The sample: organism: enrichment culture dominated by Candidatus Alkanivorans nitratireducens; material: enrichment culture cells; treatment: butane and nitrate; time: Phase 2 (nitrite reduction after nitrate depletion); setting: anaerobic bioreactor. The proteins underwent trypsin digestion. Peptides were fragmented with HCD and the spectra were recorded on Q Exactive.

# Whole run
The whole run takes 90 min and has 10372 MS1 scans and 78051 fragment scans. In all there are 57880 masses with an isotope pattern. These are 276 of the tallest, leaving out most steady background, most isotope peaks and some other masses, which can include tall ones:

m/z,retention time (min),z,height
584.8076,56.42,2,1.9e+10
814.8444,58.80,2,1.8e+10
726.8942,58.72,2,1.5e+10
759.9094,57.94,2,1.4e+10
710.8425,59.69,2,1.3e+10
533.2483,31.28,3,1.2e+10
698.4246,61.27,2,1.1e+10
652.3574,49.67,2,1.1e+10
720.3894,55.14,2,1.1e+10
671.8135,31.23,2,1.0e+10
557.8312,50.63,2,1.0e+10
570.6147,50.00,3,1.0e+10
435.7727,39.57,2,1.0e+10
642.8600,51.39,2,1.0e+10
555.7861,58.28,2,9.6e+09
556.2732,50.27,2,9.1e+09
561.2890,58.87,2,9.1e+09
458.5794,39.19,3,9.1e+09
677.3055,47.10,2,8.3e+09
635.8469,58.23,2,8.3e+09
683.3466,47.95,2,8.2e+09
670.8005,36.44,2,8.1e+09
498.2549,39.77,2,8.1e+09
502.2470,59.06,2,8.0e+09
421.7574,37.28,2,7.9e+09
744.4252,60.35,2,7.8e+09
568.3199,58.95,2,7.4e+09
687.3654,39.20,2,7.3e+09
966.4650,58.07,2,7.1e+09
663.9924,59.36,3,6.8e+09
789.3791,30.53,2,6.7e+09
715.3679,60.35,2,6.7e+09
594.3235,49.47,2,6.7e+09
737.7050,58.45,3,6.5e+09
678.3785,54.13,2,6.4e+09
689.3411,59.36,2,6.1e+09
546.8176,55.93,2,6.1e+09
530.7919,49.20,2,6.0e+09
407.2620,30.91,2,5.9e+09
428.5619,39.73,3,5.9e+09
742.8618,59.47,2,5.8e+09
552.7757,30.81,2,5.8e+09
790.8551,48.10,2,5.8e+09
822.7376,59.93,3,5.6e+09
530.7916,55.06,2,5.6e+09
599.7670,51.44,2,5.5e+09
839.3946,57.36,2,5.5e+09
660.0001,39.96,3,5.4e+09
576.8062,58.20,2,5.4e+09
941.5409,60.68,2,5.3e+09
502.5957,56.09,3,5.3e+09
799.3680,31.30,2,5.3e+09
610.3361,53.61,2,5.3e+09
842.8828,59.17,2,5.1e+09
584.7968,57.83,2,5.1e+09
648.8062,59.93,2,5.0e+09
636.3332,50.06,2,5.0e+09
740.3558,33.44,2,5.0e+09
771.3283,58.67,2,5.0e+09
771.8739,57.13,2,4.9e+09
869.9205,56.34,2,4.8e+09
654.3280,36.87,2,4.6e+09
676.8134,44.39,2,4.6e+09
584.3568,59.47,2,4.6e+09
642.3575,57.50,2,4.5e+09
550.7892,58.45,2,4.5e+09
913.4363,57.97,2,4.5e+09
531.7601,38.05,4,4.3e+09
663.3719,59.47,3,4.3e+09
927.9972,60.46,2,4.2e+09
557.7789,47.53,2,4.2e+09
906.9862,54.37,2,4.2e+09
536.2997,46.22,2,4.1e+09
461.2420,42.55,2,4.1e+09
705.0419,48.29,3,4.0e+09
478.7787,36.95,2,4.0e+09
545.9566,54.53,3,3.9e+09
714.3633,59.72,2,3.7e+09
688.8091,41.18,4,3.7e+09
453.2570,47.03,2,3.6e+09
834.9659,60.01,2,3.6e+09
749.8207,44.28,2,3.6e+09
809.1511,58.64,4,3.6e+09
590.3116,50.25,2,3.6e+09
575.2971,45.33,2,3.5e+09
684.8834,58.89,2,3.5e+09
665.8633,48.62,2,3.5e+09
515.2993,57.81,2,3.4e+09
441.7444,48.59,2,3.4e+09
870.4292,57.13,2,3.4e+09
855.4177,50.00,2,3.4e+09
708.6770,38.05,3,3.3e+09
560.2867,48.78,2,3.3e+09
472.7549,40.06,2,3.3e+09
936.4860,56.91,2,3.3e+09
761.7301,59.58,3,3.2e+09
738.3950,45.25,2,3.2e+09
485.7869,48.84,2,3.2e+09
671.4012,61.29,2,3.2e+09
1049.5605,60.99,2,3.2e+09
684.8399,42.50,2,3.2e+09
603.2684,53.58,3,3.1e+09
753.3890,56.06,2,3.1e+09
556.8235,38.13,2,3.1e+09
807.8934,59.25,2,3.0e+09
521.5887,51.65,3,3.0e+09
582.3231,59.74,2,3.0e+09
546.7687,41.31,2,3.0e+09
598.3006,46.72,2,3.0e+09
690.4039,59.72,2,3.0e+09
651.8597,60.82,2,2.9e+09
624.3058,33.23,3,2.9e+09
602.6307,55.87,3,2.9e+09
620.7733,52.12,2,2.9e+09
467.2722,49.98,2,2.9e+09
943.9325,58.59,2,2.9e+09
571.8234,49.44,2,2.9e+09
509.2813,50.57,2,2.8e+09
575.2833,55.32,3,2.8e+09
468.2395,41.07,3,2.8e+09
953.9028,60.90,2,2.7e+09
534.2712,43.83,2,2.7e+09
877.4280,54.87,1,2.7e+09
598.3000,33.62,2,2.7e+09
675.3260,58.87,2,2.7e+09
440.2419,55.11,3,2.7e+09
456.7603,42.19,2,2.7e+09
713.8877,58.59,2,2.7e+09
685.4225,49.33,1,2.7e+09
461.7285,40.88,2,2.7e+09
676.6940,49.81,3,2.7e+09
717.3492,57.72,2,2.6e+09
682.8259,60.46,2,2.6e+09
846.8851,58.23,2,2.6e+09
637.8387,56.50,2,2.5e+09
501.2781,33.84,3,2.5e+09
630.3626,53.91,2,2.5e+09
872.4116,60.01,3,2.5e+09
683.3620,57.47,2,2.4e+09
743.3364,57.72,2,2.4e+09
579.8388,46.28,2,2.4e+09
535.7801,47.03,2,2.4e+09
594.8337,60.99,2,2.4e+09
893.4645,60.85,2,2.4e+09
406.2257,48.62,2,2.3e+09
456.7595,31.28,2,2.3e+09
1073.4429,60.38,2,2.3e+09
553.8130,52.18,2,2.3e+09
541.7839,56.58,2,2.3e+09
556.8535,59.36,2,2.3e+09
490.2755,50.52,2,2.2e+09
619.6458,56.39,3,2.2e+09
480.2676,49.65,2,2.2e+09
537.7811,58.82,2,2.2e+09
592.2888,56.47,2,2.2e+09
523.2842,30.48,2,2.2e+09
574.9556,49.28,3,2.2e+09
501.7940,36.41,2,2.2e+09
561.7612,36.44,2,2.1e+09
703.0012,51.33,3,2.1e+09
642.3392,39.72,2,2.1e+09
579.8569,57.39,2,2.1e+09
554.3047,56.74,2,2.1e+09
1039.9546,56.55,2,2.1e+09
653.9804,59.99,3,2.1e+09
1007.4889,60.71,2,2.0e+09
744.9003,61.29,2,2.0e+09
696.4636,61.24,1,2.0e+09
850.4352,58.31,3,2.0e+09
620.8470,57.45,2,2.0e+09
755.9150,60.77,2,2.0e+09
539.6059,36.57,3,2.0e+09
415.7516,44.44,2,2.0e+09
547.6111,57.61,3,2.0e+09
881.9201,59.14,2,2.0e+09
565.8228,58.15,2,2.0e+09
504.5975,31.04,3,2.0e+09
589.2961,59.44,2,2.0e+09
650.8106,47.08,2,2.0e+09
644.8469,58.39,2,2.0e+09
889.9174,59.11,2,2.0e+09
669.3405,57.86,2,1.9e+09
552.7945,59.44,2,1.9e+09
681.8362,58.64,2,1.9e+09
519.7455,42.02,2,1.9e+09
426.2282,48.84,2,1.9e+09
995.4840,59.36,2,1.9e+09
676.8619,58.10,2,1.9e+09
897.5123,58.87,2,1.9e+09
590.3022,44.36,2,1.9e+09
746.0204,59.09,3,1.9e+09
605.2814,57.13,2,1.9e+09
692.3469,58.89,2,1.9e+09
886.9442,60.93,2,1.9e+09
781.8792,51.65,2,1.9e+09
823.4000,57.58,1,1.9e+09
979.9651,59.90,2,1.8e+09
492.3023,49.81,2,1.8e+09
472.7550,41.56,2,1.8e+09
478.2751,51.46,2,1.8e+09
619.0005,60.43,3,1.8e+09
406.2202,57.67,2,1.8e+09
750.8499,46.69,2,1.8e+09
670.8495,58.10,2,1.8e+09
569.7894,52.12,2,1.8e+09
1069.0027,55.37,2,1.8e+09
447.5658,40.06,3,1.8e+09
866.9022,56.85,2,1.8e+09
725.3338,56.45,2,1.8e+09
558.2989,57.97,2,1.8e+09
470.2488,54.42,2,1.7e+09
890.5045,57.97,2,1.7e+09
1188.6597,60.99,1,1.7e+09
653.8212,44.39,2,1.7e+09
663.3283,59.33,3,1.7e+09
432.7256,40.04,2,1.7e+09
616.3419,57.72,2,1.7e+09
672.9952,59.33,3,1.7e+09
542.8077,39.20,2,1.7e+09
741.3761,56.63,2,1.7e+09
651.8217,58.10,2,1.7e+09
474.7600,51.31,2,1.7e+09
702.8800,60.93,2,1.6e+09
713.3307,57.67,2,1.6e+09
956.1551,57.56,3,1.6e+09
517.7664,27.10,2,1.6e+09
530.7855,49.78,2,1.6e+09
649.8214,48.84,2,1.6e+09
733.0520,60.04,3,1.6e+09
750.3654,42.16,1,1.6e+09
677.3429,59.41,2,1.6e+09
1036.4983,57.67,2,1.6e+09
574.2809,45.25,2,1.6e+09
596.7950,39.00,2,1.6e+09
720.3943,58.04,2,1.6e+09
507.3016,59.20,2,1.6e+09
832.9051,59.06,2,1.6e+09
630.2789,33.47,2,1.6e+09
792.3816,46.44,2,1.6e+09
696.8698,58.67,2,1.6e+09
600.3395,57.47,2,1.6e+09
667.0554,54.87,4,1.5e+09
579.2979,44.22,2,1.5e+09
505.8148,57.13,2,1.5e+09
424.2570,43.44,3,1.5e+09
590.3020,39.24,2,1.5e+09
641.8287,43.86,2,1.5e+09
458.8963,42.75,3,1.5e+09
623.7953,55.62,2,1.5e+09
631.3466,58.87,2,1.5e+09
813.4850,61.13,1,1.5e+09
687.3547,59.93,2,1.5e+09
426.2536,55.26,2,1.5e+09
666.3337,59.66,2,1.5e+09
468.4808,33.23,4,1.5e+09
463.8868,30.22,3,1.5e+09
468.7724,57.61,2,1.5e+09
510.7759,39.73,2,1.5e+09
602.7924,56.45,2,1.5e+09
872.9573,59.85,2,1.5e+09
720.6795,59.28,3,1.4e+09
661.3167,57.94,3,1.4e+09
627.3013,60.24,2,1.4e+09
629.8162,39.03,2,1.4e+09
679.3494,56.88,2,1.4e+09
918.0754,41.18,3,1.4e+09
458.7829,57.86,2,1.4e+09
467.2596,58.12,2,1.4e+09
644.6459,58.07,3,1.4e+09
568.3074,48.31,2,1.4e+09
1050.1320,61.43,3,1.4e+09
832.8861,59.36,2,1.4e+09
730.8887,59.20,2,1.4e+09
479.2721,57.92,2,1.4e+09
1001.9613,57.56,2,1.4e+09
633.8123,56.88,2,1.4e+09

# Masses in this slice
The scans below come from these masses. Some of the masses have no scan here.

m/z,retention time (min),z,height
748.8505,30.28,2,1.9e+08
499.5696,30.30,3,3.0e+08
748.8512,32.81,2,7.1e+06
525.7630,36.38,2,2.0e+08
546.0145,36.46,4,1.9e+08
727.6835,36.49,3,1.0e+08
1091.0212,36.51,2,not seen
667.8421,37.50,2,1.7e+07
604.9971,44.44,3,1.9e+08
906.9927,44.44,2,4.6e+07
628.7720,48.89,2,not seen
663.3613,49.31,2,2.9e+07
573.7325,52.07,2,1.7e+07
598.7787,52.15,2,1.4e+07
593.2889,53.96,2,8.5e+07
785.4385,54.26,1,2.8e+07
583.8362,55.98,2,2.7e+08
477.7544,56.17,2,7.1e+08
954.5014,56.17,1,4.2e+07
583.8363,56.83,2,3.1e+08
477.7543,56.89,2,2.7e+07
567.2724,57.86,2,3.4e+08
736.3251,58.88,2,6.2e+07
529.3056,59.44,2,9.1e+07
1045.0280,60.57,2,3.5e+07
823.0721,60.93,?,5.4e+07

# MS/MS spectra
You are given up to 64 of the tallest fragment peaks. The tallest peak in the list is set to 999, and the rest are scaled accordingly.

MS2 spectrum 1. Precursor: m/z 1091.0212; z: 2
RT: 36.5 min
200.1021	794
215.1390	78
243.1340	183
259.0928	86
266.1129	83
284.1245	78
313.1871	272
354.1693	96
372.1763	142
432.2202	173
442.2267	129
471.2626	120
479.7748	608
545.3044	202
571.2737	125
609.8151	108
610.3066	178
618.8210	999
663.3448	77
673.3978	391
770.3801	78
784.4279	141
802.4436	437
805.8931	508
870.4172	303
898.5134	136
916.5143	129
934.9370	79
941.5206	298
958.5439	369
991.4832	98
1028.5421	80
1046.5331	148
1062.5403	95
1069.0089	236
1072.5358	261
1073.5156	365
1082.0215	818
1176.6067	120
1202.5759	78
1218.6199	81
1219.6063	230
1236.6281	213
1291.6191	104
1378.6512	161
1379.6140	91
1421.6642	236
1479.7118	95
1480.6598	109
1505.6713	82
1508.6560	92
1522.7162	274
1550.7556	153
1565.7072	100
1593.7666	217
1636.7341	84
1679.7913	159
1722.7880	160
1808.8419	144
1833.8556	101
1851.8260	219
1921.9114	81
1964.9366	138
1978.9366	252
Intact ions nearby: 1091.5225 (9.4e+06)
Fragment matches:
ion	m/z
y3	432.22
y4	545.30
y5	673.40
y6	802.44
y7	958.54
y9	1236.63
y9 2+	618.82
y12 2+	770.38
y13 2+	805.89
y14 2+	870.42
y15 2+	934.94
y16 2+	991.48
b2	200.10
b3	313.19
b4	442.23
b5	571.27
b12	1379.61
b13	1508.66
b14	1636.73
y6-H2O	784.43
y7-NH3	941.52
y9-H2O	1218.62
y9-NH3	1219.61
y9-H2O 2+	609.82
y9-NH3 2+	610.31
y11-NH3	1421.66
y12-NH3	1522.72
y13-NH3	1593.77
y14-NH3	1722.79
y15-NH3	1851.83
y16-NH3	1964.94
a13	1480.66
prec-H2O 2+	1082.02
internal IE-CO	215.14
internal IE	243.13
internal EE	259.09
internal IEE-H2O	354.17
internal IEE	372.18
Possible identities:
1. AQIEEATSDYDREKLQER, 99%

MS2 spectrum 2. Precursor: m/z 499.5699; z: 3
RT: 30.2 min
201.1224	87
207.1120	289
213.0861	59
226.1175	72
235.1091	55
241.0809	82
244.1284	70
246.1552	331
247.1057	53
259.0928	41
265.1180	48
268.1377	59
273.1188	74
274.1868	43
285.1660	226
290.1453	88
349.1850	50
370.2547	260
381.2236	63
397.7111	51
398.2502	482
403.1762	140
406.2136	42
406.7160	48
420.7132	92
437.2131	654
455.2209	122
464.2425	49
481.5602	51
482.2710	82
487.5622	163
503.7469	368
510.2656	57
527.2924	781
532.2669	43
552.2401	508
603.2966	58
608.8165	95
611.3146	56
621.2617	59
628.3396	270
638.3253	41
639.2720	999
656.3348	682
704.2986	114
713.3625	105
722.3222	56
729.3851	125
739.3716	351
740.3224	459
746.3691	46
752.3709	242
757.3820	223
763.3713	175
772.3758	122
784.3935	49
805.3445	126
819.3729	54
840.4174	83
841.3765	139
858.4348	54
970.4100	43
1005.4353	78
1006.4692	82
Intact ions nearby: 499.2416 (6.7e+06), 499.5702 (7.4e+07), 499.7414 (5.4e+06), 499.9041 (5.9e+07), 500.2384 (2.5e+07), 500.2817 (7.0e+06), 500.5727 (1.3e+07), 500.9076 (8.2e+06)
Fragment matches:
ion	m/z
y2	290.15
y3	437.21
y4	552.24
y5	639.27
y6	740.32
y8	970.41
b2	285.17
b3	398.25
b4	527.29
b5	656.33
b6	757.38
b7	858.43
y2-NH3	273.12
y5-H2O	621.26
b2-NH3	268.14
b3-NH3	381.22
b4-NH3	510.27
b5-H2O	638.33
b6-H2O	739.37
b7-H2O	840.42
b7-H2O 2+	420.71
a3	370.25
a5	628.34
a6	729.39
internal EE-H2O	241.08
internal EE	259.09
Possible identities:
1. RQIEETTSDFDR, 99%

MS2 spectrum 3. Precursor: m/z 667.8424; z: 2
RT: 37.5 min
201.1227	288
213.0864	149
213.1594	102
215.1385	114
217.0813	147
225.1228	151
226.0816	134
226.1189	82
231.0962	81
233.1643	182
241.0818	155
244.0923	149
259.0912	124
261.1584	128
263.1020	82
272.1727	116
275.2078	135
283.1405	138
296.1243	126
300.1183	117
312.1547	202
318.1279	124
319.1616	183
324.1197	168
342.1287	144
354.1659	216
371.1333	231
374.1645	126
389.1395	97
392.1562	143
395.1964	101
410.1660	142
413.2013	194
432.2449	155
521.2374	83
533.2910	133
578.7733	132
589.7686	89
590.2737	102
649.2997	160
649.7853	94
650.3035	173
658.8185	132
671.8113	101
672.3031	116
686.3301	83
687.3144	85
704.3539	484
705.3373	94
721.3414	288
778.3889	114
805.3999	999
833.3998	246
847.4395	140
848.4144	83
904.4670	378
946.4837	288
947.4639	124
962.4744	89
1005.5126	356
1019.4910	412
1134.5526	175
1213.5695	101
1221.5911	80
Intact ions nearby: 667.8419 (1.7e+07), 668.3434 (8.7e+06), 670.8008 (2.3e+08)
Fragment matches:
ion	m/z
y3	319.16
y4	432.24
y5	533.29
y7	704.35
y8	805.40
y9	904.47
y10	1005.51
y11	1134.55
y12	1221.59
b2	201.12
b3-H2O	312.15
b4-H2O	413.20
internal SET-H2O	300.12
internal SET	318.13
internal TGNT	374.16
Possible identities:
1. LSETVTGNTLGDK, 99%

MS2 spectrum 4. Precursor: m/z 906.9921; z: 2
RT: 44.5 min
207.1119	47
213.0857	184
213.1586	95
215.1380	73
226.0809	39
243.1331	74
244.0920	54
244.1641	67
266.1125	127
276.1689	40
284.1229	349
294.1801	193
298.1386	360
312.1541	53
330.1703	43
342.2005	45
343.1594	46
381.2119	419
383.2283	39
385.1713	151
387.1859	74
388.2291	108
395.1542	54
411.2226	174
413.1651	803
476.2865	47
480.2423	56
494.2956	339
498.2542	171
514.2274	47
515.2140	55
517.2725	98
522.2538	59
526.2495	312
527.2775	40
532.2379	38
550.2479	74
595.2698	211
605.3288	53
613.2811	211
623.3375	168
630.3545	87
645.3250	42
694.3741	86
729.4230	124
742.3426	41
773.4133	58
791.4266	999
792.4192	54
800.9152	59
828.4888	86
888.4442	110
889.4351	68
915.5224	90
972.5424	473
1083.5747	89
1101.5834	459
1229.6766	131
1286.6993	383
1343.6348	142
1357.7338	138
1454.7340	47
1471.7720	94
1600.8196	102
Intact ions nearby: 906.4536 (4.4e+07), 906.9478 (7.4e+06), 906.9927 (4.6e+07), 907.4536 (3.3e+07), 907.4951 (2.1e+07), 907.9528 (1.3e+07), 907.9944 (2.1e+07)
Fragment matches:
ion	m/z
y3	388.23
y4	517.27
y5	630.35
y6	729.42
y7	828.49
y8	915.52
y9	972.54
y10	1101.58
y11	1229.68
y12	1286.70
y13	1357.73
y14	1471.77
y15	1600.82
y15 2+	800.92
b2	213.16
b3	342.20
b5	527.28
y10-H2O	1083.57
internal VEN	343.16
Possible identities:
1. IVENAGKEGSVVIENVR, 99%

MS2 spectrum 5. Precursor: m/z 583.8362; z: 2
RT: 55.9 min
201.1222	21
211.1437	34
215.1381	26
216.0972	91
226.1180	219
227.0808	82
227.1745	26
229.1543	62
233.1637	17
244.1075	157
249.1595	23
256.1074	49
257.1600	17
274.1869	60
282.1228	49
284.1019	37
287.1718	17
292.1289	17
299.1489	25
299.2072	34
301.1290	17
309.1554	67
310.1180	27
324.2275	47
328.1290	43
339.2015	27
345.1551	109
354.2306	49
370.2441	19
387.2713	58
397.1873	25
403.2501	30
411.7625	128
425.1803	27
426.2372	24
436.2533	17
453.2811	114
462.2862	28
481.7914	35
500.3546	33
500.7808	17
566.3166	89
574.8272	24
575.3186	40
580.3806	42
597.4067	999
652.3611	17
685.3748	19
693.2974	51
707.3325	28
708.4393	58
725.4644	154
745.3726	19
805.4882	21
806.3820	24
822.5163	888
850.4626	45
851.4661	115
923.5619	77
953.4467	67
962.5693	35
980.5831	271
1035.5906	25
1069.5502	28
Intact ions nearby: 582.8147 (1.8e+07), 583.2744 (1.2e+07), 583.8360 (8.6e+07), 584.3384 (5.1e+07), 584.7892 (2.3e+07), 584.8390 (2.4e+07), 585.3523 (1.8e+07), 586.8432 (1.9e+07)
Fragment matches:
ion	m/z
y2	274.19
y3	387.27
y4	500.35
y5	597.41
y5 2+	299.21
y6	725.46
y7	822.52
y7 2+	411.76
y8	923.56
y8 2+	462.29
y9	980.58
b2	244.11
b3	345.16
y2-NH3	257.16
y3-NH3	370.24
y5-NH3	580.38
y6-NH3	708.44
y7-NH3	805.49
y7-NH3 2+	403.25
y8-H2O 2+	453.28
y9-H2O	962.57
y9-H2O 2+	481.79
prec-H2O 2+	574.83
prec-NH3 2+	575.32
internal PI	211.14
internal PQ	226.12
internal IL	227.17
internal PIL	324.23
internal QPI	339.20
internal PQPI	436.25
Possible identities:
1. WGTPQPILVR, 99%

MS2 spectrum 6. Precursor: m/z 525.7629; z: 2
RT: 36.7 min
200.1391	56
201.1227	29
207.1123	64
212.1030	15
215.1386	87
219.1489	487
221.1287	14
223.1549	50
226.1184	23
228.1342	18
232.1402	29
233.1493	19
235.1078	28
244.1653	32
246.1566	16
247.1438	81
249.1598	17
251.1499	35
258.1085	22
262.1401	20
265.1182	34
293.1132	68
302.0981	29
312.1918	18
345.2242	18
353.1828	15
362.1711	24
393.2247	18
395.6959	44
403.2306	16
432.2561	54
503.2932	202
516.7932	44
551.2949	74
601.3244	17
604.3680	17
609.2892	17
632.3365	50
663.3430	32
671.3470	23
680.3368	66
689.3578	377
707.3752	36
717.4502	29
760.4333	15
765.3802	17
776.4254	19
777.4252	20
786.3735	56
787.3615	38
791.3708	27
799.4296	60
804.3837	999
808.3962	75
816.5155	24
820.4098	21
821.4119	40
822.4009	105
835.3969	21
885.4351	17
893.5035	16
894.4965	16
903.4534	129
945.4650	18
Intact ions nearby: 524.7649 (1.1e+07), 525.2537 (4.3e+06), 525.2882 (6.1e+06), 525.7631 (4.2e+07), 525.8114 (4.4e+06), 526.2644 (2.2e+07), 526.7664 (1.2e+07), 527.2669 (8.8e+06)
Fragment matches:
ion	m/z
y2	232.14
y3	345.22
y4	432.26
y5	503.29
y6	632.34
y7	689.36
y8	804.38
y9	903.45
b2	247.14
b3	362.17
y7-H2O	671.35
y8-H2O	786.37
y8-NH3	787.36
y9-H2O	885.44
a2	219.15
internal SI	201.12
internal GEA	258.11
internal DGE	302.10
Possible identities:
1. FVDGEASIGR, 99%

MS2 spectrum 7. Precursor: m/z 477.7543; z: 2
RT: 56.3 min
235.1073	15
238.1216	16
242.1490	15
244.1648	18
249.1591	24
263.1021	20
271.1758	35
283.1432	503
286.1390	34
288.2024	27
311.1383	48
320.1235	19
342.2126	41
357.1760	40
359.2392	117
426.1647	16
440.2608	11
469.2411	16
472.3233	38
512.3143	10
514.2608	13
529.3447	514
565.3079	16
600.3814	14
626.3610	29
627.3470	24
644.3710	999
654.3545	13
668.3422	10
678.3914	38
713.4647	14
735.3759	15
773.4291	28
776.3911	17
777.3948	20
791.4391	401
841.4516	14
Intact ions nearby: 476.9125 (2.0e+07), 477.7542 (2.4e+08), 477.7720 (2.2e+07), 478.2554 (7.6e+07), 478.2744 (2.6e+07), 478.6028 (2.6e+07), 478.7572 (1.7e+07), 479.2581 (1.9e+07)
Fragment matches:
ion	m/z
y2	288.20
y3	359.24
y4	472.32
y5	529.34
y6	644.37
y7	791.44
b2	311.14
b3	426.16
y2-NH3	271.18
y3-NH3	342.21
y5-NH3	512.31
y6-H2O	626.36
y6-NH3	627.35
y7-H2O	773.43
a2	283.14
prec-NH3 2+	469.24
internal FD-CO	235.11
internal GIA	242.15
internal FD	263.10
internal DGI	286.14
internal FDG	320.12
internal DGIA	357.18
Possible identities:
1. YFDGIAIR, 99%

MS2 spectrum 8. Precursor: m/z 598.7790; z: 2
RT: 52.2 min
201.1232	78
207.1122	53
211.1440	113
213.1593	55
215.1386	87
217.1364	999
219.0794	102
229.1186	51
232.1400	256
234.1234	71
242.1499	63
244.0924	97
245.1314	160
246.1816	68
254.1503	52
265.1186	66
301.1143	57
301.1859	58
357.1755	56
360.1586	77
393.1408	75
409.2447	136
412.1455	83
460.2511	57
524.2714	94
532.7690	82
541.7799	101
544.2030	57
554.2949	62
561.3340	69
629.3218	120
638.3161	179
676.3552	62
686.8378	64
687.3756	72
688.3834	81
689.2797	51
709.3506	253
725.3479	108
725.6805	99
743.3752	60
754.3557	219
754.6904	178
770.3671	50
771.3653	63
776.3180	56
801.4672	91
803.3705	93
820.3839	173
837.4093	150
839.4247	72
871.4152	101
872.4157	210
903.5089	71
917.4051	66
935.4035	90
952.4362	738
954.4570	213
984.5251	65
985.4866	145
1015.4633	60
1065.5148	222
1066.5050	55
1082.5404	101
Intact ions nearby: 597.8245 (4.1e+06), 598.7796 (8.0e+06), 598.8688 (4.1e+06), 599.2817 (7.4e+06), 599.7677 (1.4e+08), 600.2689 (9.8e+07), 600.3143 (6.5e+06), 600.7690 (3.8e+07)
Fragment matches:
ion	m/z
y2	246.18
y3	409.24
y4	524.27
y5	638.32
y6	709.35
y7	837.41
y8	952.44
y9	1065.51
b2	245.13
b3	360.16
y7-NH3	820.38
y8-NH3	935.40
a2	217.14
internal LD-CO	201.12
internal LD	229.12
internal DQ	244.09
internal AND	301.11
internal LDQ	357.18
internal NDY	393.14
Possible identities:
1. MLDQANDYVK, 90%

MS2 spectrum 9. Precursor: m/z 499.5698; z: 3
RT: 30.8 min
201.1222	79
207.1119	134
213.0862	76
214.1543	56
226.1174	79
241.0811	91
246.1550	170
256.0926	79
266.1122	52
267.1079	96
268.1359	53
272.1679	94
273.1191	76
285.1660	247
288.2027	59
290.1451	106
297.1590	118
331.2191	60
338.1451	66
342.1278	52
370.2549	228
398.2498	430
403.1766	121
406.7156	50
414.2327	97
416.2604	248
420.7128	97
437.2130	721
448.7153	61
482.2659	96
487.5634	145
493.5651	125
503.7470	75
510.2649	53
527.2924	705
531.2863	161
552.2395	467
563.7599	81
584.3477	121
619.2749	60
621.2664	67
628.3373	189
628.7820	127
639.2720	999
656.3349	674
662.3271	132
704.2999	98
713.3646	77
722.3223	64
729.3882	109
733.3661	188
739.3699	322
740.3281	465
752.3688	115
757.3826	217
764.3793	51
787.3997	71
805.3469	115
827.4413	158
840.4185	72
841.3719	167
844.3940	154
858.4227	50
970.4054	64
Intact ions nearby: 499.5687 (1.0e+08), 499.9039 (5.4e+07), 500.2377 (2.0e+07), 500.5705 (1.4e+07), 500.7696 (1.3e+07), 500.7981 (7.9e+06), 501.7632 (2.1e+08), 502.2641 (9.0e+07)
Same precursor as scan 2. The peaks in common include that scan's b5, b6, b7, y2, y3, y4, y5 and y8.
Fragment matches:
ion	m/z
y2	290.15
y3	437.21
y4	552.24
y5	639.27
y7	841.37
y8	970.41
b2	285.17
b3	398.25
b4	527.29
b5	656.33
b6	757.38
b7	858.42
y2-NH3	273.12
y5-H2O	621.27
b4-NH3	510.26
b6-H2O	739.37
b7-H2O	840.42
b7-H2O 2+	420.71
a3	370.25
a5	628.34
a6	729.39
prec-H2O 3+	493.57
Possible identities:
1. RQIEETTSDFDR, 99%

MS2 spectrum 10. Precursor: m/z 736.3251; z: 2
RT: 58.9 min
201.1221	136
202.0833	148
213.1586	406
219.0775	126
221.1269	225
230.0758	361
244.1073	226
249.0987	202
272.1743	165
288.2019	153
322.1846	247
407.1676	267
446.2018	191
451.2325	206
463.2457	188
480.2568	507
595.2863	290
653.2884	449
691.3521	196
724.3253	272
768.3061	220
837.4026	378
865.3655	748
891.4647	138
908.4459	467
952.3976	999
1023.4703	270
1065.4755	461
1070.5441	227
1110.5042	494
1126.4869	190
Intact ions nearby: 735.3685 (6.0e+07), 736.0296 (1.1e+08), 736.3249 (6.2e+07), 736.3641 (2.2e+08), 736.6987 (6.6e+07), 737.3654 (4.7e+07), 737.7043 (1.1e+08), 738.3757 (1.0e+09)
Fragment matches:
ion	m/z
y2	322.18
y3	451.23
y5	653.29
y6	768.31
y7	865.37
y8	952.40
y9	1065.48
b3	407.17
Possible identities:
1. YGWISPDSDEFR, 99%

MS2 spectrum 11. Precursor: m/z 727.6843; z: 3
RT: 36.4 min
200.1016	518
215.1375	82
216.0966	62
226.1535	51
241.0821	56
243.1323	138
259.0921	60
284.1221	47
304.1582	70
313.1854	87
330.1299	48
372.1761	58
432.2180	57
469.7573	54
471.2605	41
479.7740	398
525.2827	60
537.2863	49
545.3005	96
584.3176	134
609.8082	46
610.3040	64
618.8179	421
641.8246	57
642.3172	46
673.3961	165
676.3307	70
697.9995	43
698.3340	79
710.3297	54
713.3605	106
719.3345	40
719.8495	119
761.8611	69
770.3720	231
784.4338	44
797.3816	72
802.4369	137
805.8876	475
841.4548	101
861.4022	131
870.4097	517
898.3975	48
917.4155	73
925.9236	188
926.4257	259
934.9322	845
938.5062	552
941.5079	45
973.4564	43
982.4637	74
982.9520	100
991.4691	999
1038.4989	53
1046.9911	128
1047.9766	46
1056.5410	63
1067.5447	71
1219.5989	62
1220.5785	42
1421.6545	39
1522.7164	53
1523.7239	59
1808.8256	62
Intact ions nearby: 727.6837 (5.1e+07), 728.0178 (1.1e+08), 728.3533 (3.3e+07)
The same neutral mass as scan 1, at another charge and at about the same time. Recurring here: that scan's y5, y6, y9 2+, y12 2+, y13 2+, y14 2+, y15 2+ and y16 2+.
Fragment matches:
ion	m/z
y2	304.16
y3	432.22
y4	545.30
y5	673.40
y6	802.44
y7 2+	479.77
y8 2+	537.29
y9 2+	618.82
y10 2+	676.33
y11 2+	719.85
y12 2+	770.37
y13 2+	805.89
y14 2+	870.41
y15 2+	934.93
y16 2+	991.47
b2	200.10
b3	313.19
y6-H2O	784.43
y7-NH3	941.51
y7-NH3 2+	471.26
y8-NH3	1056.54
y9-NH3	1219.60
y9-H2O 2+	609.81
y9-NH3 2+	610.30
y11-NH3	1421.65
y12-NH3	1522.72
y12-NH3 2+	761.86
y13-NH3 2+	797.38
y14-H2O 2+	861.40
y15-H2O 2+	925.92
y15-NH3 2+	926.43
y16-H2O 2+	982.46
y16-NH3 2+	982.95
y17-NH3 2+	1046.99
internal IE-CO	215.14
internal EE-H2O	241.08
internal IE	243.13
internal EE	259.09
internal EEA	330.13
internal IEE	372.18
y12-NH3 isotope	1523.72
Possible identities:
1. AQIEEATSDYDREKLQER, 99%

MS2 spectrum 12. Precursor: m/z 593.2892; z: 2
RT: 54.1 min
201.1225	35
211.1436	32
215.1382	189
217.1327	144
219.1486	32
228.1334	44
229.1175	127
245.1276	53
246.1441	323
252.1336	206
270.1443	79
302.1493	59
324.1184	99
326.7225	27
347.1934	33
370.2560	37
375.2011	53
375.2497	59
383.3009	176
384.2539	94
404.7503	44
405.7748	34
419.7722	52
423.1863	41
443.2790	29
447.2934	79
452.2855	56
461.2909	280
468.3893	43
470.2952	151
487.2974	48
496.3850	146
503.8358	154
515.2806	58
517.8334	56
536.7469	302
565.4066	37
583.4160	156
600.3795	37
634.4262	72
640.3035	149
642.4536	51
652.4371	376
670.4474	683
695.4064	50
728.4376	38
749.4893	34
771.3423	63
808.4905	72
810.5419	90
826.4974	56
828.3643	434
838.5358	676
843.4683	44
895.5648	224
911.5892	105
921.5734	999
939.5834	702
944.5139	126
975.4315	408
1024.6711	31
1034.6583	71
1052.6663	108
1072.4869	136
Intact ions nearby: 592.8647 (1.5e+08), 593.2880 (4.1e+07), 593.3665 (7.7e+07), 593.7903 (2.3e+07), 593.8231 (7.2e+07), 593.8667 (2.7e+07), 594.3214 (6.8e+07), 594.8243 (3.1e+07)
Fragment matches:
ion	m/z
y6	640.30
y7	771.34
y8	828.36
y9	975.43
y10	1072.49
y10 2+	536.75
b2	211.14
Possible identities:
1. IPFGMGTYGSR, 99%

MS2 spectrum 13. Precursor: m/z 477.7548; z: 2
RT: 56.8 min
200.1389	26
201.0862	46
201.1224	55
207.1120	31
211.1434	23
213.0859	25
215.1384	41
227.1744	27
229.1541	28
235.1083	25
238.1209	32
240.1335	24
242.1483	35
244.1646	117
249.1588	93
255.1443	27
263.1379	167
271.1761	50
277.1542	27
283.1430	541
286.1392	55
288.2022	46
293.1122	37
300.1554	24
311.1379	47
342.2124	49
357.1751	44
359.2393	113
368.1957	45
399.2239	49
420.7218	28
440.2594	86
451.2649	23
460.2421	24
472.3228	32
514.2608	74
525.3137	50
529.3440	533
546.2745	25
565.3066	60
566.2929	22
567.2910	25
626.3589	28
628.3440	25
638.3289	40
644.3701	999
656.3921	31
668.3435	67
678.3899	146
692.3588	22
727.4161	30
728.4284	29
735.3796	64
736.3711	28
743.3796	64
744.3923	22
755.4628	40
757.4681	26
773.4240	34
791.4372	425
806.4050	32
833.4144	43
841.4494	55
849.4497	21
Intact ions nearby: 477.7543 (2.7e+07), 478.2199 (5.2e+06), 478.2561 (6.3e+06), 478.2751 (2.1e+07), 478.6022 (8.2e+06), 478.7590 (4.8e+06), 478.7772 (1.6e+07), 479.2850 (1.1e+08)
The same precursor as scan 7 and at about the same time. The peaks in common include that scan's b2, y2, y3, y4, y5, y6 and y7.
Fragment matches:
ion	m/z
y2	288.20
y3	359.24
y4	472.32
y5	529.34
y6	644.37
y7	791.44
b2	311.14
y2-NH3	271.18
y3-NH3	342.21
y6-H2O	626.36
y7-H2O	773.42
a2	283.14
internal GIA	242.15
internal DGI	286.14
internal DGIA	357.18
Possible identities:
1. YFDGIAIR, 99%

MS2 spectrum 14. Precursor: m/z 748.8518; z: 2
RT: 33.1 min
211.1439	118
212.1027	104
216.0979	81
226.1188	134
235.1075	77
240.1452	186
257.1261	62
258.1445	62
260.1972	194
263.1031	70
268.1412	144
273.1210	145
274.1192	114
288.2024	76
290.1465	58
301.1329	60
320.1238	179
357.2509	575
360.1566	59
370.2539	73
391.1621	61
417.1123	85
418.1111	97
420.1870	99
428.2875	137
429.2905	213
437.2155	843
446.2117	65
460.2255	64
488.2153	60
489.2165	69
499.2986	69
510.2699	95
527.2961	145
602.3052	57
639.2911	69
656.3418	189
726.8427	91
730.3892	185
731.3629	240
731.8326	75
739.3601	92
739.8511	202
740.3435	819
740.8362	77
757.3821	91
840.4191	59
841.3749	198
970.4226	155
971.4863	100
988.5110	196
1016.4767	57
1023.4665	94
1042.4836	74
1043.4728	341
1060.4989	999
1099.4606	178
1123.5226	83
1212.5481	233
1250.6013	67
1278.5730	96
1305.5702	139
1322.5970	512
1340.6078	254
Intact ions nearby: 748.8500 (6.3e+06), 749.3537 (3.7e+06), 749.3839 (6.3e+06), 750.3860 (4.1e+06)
The same neutral mass as scan 2, at another charge, but 3 min later. Shared peaks include scan 2's b4, b5, y2, y3 and y8.
Fragment matches:
ion	m/z
y2	290.15
y3	437.22
y7	841.37
y8	970.42
y9	1099.46
y10	1212.55
y11	1340.61
b4	527.30
b5	656.34
b9	1060.50
b11	1322.60
y2-NH3	273.12
y3-NH3	420.19
b2-NH3	268.14
b4-NH3	510.27
b9-H2O	1042.48
b9-NH3	1043.47
b11-NH3	1305.57
a4	499.30
prec-H2O 2+	739.85
prec-NH3 2+	740.34
internal DF-CO	235.11
internal DF	263.10
Possible identities:
1. RQIEETTSDFDR, 99%

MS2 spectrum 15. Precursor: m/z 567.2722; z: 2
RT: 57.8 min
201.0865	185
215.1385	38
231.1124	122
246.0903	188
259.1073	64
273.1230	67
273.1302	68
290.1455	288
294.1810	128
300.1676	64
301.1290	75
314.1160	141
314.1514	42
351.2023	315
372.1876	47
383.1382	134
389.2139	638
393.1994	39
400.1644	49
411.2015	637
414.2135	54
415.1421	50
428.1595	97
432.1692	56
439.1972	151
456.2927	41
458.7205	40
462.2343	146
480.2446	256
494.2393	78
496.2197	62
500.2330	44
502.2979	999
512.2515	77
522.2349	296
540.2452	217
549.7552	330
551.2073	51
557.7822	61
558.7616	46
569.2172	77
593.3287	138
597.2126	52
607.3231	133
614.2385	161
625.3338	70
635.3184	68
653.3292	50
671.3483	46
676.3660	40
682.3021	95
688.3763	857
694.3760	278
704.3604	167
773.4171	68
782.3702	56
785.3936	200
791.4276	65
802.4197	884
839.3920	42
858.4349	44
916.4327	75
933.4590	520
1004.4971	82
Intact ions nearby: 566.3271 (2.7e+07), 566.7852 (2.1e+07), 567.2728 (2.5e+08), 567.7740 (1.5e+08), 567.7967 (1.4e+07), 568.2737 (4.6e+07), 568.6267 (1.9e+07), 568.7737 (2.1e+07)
Fragment matches:
ion	m/z
y2	290.15
y3	389.21
y4	502.30
y5	688.38
y6	802.42
y7	933.46
y8	1004.50
b2	201.09
y3-NH3	372.19
y5-NH3	671.35
y6-NH3	785.39
y6-NH3 2+	393.20
y7-NH3	916.43
y7-NH3 2+	458.72
y8-NH3 2+	494.24
b3-H2O	314.12
b4-H2O	428.16
b5-H2O	614.24
prec-NH3 2+	558.76
internal MN	246.09
internal WL	300.17
internal NW	301.13
internal NWL	414.21
internal MNW	432.17
Possible identities:
1. EAMNWLVDR, 99%

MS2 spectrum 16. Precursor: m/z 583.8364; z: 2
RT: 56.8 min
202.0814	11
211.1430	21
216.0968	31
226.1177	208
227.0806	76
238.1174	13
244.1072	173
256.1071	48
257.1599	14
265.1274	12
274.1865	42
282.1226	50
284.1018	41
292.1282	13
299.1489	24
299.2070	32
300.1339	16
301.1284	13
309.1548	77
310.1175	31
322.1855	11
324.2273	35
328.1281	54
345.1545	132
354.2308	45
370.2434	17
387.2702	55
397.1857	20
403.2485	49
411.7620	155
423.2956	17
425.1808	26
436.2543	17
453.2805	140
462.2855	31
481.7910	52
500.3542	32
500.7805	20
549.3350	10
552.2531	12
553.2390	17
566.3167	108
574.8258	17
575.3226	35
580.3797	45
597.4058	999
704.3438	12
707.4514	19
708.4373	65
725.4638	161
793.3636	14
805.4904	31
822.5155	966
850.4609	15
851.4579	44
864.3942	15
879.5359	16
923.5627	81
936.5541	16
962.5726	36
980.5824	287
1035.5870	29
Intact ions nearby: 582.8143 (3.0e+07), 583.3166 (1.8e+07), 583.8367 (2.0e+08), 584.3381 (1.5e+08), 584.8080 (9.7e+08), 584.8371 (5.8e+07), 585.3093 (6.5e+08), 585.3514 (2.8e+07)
The same precursor as scan 5. Recurring here: scan 5's y5, y5 2+, y6, y7, y7 2+, y8, y8 2+ and y9.
Fragment matches:
ion	m/z
y2	274.19
y3	387.27
y4	500.35
y5	597.41
y5 2+	299.21
y6	725.46
y7	822.52
y7 2+	411.76
y8	923.56
y8 2+	462.29
y9	980.58
b2	244.11
b3	345.15
y2-NH3	257.16
y3-NH3	370.24
y5-NH3	580.38
y6-NH3	708.44
y7-NH3	805.49
y7-NH3 2+	403.25
y8-H2O 2+	453.28
y9-H2O	962.57
y9-H2O 2+	481.79
b5-H2O	552.25
b5-NH3	553.24
prec-H2O 2+	574.83
prec-NH3 2+	575.32
internal PI	211.14
internal PQ	226.12
internal PIL	324.23
internal PILV	423.30
internal PQPI	436.25
internal PQPIL	549.34
Possible identities:
1. WGTPQPILVR, 99%

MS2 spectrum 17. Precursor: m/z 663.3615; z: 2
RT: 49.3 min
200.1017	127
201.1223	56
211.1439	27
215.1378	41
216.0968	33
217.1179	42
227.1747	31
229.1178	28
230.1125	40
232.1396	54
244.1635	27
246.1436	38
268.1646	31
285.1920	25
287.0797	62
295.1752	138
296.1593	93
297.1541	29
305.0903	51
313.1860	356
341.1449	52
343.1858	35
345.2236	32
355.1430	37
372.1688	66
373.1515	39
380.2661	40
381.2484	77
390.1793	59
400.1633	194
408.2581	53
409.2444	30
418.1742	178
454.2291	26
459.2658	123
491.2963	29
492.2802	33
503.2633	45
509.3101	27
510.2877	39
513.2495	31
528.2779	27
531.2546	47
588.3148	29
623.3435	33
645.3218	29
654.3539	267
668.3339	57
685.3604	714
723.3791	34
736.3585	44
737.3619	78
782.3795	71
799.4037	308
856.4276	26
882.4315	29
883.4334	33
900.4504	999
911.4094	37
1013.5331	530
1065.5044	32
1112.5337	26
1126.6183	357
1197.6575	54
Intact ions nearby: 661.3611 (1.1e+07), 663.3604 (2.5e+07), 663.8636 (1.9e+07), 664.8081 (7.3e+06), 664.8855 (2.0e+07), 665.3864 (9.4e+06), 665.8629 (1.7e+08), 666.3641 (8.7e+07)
Fragment matches:
ion	m/z
y2	232.14
y3	345.22
y4	459.27
y6	685.36
y6 2+	343.19
y7	799.40
y8	900.45
y9	1013.53
y10	1126.62
y11	1197.66
b2	200.10
b3	313.19
y6-NH3	668.33
y7-NH3	782.38
y8-H2O	882.43
b3-H2O	295.18
b3-NH3	296.16
b4-H2O	408.26
b4-NH3	409.24
b5-H2O	509.31
b5-NH3	510.29
b6-H2O	623.34
a3	285.19
prec-H2O 2+	654.35
internal IT	215.14
internal TN	216.10
internal LI	227.17
internal NPE	341.14
internal PENI	454.23
y8-H2O isotope	883.43
Possible identities:
1. QALITNPENIGR, 99%

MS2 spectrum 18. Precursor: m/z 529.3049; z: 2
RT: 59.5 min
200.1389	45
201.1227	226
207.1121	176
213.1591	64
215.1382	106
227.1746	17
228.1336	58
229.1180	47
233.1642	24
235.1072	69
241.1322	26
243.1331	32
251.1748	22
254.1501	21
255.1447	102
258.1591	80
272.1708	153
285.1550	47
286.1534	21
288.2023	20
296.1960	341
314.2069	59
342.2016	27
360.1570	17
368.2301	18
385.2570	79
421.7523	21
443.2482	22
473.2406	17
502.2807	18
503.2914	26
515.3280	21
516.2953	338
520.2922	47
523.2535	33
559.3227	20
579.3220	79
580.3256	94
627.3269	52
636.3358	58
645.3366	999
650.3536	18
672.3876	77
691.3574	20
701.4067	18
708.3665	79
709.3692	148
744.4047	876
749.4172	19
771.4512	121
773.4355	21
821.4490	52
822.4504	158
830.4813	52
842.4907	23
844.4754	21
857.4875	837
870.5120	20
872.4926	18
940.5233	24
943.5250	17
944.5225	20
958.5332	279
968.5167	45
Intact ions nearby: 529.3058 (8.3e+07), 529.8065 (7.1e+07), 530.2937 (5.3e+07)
Fragment matches:
ion	m/z
y2	272.17
y3	385.26
y4	516.30
y5	645.34
y6	744.40
y7	857.49
y8	958.53
b2	201.12
b3	314.21
y2-NH3	255.14
y3-NH3	368.23
y5-H2O	627.33
y8-H2O	940.52
b3-H2O	296.20
internal LV	213.16
internal TL	215.14
internal VE	229.12
internal LVE	342.20
internal VEM	360.16
internal TLVE	443.25
internal LVEM	473.24
Possible identities:
1. VTLVEMLPR, 99%

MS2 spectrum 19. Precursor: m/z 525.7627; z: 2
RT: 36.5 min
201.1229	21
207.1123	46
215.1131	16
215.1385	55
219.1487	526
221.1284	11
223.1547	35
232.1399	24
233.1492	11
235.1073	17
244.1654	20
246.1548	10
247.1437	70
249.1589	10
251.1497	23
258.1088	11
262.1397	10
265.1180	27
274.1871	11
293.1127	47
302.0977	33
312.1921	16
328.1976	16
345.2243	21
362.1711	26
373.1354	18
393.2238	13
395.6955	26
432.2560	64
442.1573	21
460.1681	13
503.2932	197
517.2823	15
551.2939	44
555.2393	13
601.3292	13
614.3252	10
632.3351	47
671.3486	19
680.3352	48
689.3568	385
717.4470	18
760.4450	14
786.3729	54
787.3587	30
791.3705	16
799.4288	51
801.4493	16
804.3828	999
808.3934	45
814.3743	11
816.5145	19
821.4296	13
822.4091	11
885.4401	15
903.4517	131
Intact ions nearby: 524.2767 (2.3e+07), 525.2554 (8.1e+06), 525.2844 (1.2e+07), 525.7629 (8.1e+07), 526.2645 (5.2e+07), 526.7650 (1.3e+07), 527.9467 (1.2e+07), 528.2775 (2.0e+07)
The same precursor as scan 6 and at about the same time. The peaks in common include that scan's y2, y3, y4, y5, y6, y7, y8 and y9.
Fragment matches:
ion	m/z
y2	232.14
y3	345.22
y4	432.26
y5	503.29
y6	632.34
y7	689.36
y8	804.38
y9	903.45
b2	247.14
b3	362.17
y2-NH3	215.11
y3-NH3	328.20
y6-H2O	614.33
y7-H2O	671.35
y8-H2O	786.37
y8-NH3	787.36
y9-H2O	885.44
a2	219.15
internal SI	201.12
internal GEA	258.11
internal DGE	302.10
internal DGEA	373.14
Possible identities:
1. FVDGEASIGR, 99%

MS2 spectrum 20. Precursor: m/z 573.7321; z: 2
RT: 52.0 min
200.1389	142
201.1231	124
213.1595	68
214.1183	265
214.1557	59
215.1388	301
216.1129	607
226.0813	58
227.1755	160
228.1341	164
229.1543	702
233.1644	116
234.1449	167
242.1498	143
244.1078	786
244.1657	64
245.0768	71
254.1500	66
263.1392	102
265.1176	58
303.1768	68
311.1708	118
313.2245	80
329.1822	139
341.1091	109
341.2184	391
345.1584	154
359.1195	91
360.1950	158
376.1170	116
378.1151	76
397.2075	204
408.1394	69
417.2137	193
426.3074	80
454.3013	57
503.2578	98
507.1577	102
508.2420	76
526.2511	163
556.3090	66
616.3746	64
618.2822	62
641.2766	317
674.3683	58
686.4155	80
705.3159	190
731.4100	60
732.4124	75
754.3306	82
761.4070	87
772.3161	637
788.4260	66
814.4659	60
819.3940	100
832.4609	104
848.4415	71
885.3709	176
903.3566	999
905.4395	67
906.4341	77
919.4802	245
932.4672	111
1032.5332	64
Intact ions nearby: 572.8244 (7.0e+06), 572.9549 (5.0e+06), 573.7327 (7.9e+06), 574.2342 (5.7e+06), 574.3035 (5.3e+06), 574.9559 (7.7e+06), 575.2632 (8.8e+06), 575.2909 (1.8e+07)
Fragment matches:
ion	m/z
y2	234.14
y3	397.21
y4	526.25
y5	641.28
y6	772.32
y7	903.36
b2	244.11
y4-H2O	508.24
a2	216.11
internal MDE	376.12
internal MMD	378.12
internal DEY	408.14
internal MMDE	507.16
Possible identities:
1. GWMMDEYSK, 99%

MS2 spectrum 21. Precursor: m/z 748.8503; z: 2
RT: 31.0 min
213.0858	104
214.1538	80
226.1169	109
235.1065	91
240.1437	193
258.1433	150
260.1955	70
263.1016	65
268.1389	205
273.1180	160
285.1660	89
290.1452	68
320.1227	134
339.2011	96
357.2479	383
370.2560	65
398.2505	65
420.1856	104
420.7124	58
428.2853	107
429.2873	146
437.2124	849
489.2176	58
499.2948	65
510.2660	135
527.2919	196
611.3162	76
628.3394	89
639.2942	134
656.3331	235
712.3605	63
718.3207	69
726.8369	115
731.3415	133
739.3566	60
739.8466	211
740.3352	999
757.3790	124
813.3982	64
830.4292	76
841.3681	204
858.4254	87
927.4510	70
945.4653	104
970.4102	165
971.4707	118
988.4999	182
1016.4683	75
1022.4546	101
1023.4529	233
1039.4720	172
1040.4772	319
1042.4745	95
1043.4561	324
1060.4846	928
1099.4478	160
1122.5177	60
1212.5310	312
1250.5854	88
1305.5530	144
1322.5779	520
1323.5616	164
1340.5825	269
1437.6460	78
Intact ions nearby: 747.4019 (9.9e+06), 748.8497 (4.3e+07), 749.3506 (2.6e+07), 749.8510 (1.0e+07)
Same neutral mass as scan 9, at another charge and at about the same time. Shared peaks include scan 9's b4, b5, b6, b7, y2, y3, y7 and y8.
Fragment matches:
ion	m/z
y2	290.15
y3	437.21
y7	841.37
y8	970.41
y9	1099.45
y10	1212.53
y11	1340.58
b2	285.17
b3	398.25
b4	527.29
b5	656.33
b6	757.38
b7	858.43
b8	945.47
b9	1060.48
b11	1322.58
y2-NH3	273.12
y3-NH3	420.19
y11-NH3	1323.56
b2-NH3	268.14
b4-NH3	510.27
b7-H2O 2+	420.71
b8-H2O	927.45
b9-H2O	1042.47
b9-NH3	1043.46
b11-NH3	1305.55
a3	370.26
a4	499.29
a5	628.34
a7	830.43
prec-H2O 2+	739.85
internal DF-CO	235.11
internal DF	263.10
Possible identities:
1. RQIEETTSDFDR, 99%

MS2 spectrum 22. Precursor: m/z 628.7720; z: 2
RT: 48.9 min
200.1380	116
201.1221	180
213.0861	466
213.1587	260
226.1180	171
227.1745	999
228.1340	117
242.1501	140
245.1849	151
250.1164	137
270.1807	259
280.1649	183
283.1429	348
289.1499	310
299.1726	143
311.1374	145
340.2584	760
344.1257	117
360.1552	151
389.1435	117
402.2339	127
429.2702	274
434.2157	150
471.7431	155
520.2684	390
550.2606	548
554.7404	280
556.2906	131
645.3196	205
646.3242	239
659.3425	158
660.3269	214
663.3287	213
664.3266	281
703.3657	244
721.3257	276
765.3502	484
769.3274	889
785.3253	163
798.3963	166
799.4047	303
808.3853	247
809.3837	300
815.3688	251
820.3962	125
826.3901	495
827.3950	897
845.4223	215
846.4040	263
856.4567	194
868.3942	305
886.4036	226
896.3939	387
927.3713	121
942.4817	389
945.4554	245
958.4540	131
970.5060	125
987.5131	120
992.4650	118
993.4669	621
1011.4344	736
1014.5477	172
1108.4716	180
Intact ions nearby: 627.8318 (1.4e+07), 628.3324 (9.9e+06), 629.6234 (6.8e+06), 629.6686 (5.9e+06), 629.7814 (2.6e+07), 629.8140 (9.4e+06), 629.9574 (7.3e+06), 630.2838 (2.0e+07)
Fragment matches:
ion	m/z
y4	550.26
y6	765.35
y7	896.39
y9	1108.47
y9 2+	554.74
b3	360.16
b7-H2O	785.33
Possible identities:
1. FPDMSQPYDR as its M+1 isotope, 99%

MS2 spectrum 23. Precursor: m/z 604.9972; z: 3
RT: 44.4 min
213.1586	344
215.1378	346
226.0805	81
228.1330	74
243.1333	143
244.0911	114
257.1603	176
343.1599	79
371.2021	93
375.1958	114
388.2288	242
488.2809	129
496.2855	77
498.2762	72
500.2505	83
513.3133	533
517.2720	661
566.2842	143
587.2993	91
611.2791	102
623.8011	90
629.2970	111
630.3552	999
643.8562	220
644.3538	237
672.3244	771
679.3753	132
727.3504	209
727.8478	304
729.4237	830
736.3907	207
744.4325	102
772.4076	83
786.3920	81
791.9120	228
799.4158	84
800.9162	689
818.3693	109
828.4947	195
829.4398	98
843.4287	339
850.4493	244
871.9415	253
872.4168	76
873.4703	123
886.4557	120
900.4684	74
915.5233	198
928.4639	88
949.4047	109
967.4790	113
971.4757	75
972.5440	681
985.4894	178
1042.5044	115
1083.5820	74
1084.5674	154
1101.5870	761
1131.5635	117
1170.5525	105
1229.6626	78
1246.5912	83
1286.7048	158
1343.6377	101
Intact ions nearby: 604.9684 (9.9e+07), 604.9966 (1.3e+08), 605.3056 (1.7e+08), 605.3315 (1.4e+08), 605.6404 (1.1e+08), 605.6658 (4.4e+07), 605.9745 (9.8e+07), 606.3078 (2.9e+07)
The same neutral mass as scan 4, in a different charge state and at about the same time. Recurring here: that scan's y5, y6, y7, y8, y9, y10, y12 and y15 2+.
Fragment matches:
ion	m/z
y3	388.23
y4	517.27
y5	630.36
y6	729.42
y7	828.49
y8	915.52
y9	972.54
y10	1101.59
y12	1286.70
y12 2+	643.86
y13 2+	679.38
y14 2+	736.39
y15 2+	800.92
y16 2+	850.45
b2	213.16
b10	985.49
b11	1084.57
y2-NH3	257.16
y3-NH3	371.20
y4-NH3	500.25
y10-H2O	1083.58
y15-H2O 2+	791.91
b10-H2O	967.48
internal IE-CO	215.14
internal EN-H2O	226.08
internal IE	243.13
internal EN	244.09
internal VEN	343.16
y12 2+ isotope	644.35
Possible identities:
1. IVENAGKEGSVVIENVR, 99%

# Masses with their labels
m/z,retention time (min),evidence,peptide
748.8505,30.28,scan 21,RQIEETTSDFDR
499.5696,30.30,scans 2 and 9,RQIEETTSDFDR
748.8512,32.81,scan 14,RQIEETTSDFDR
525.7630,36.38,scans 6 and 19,FVDGEASIGR
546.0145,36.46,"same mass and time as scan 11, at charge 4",AQIEEATSDYDREKLQER
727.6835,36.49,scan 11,AQIEEATSDYDREKLQER
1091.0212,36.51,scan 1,AQIEEATSDYDREKLQER
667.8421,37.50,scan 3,LSETVTGNTLGDK
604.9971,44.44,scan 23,IVENAGKEGSVVIENVR
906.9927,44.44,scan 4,IVENAGKEGSVVIENVR
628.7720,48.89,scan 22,FPDMSQPYDR as its M+1 isotope
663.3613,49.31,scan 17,QALITNPENIGR
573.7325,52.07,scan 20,GWMMDEYSK
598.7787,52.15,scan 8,MLDQANDYVK
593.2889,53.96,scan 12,IPFGMGTYGSR
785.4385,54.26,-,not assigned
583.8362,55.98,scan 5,WGTPQPILVR
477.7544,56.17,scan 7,YFDGIAIR
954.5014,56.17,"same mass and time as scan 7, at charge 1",YFDGIAIR
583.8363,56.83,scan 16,WGTPQPILVR
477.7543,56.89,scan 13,YFDGIAIR
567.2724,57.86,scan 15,EAMNWLVDR
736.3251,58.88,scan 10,YGWISPDSDEFR
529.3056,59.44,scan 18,VTLVEMLPR
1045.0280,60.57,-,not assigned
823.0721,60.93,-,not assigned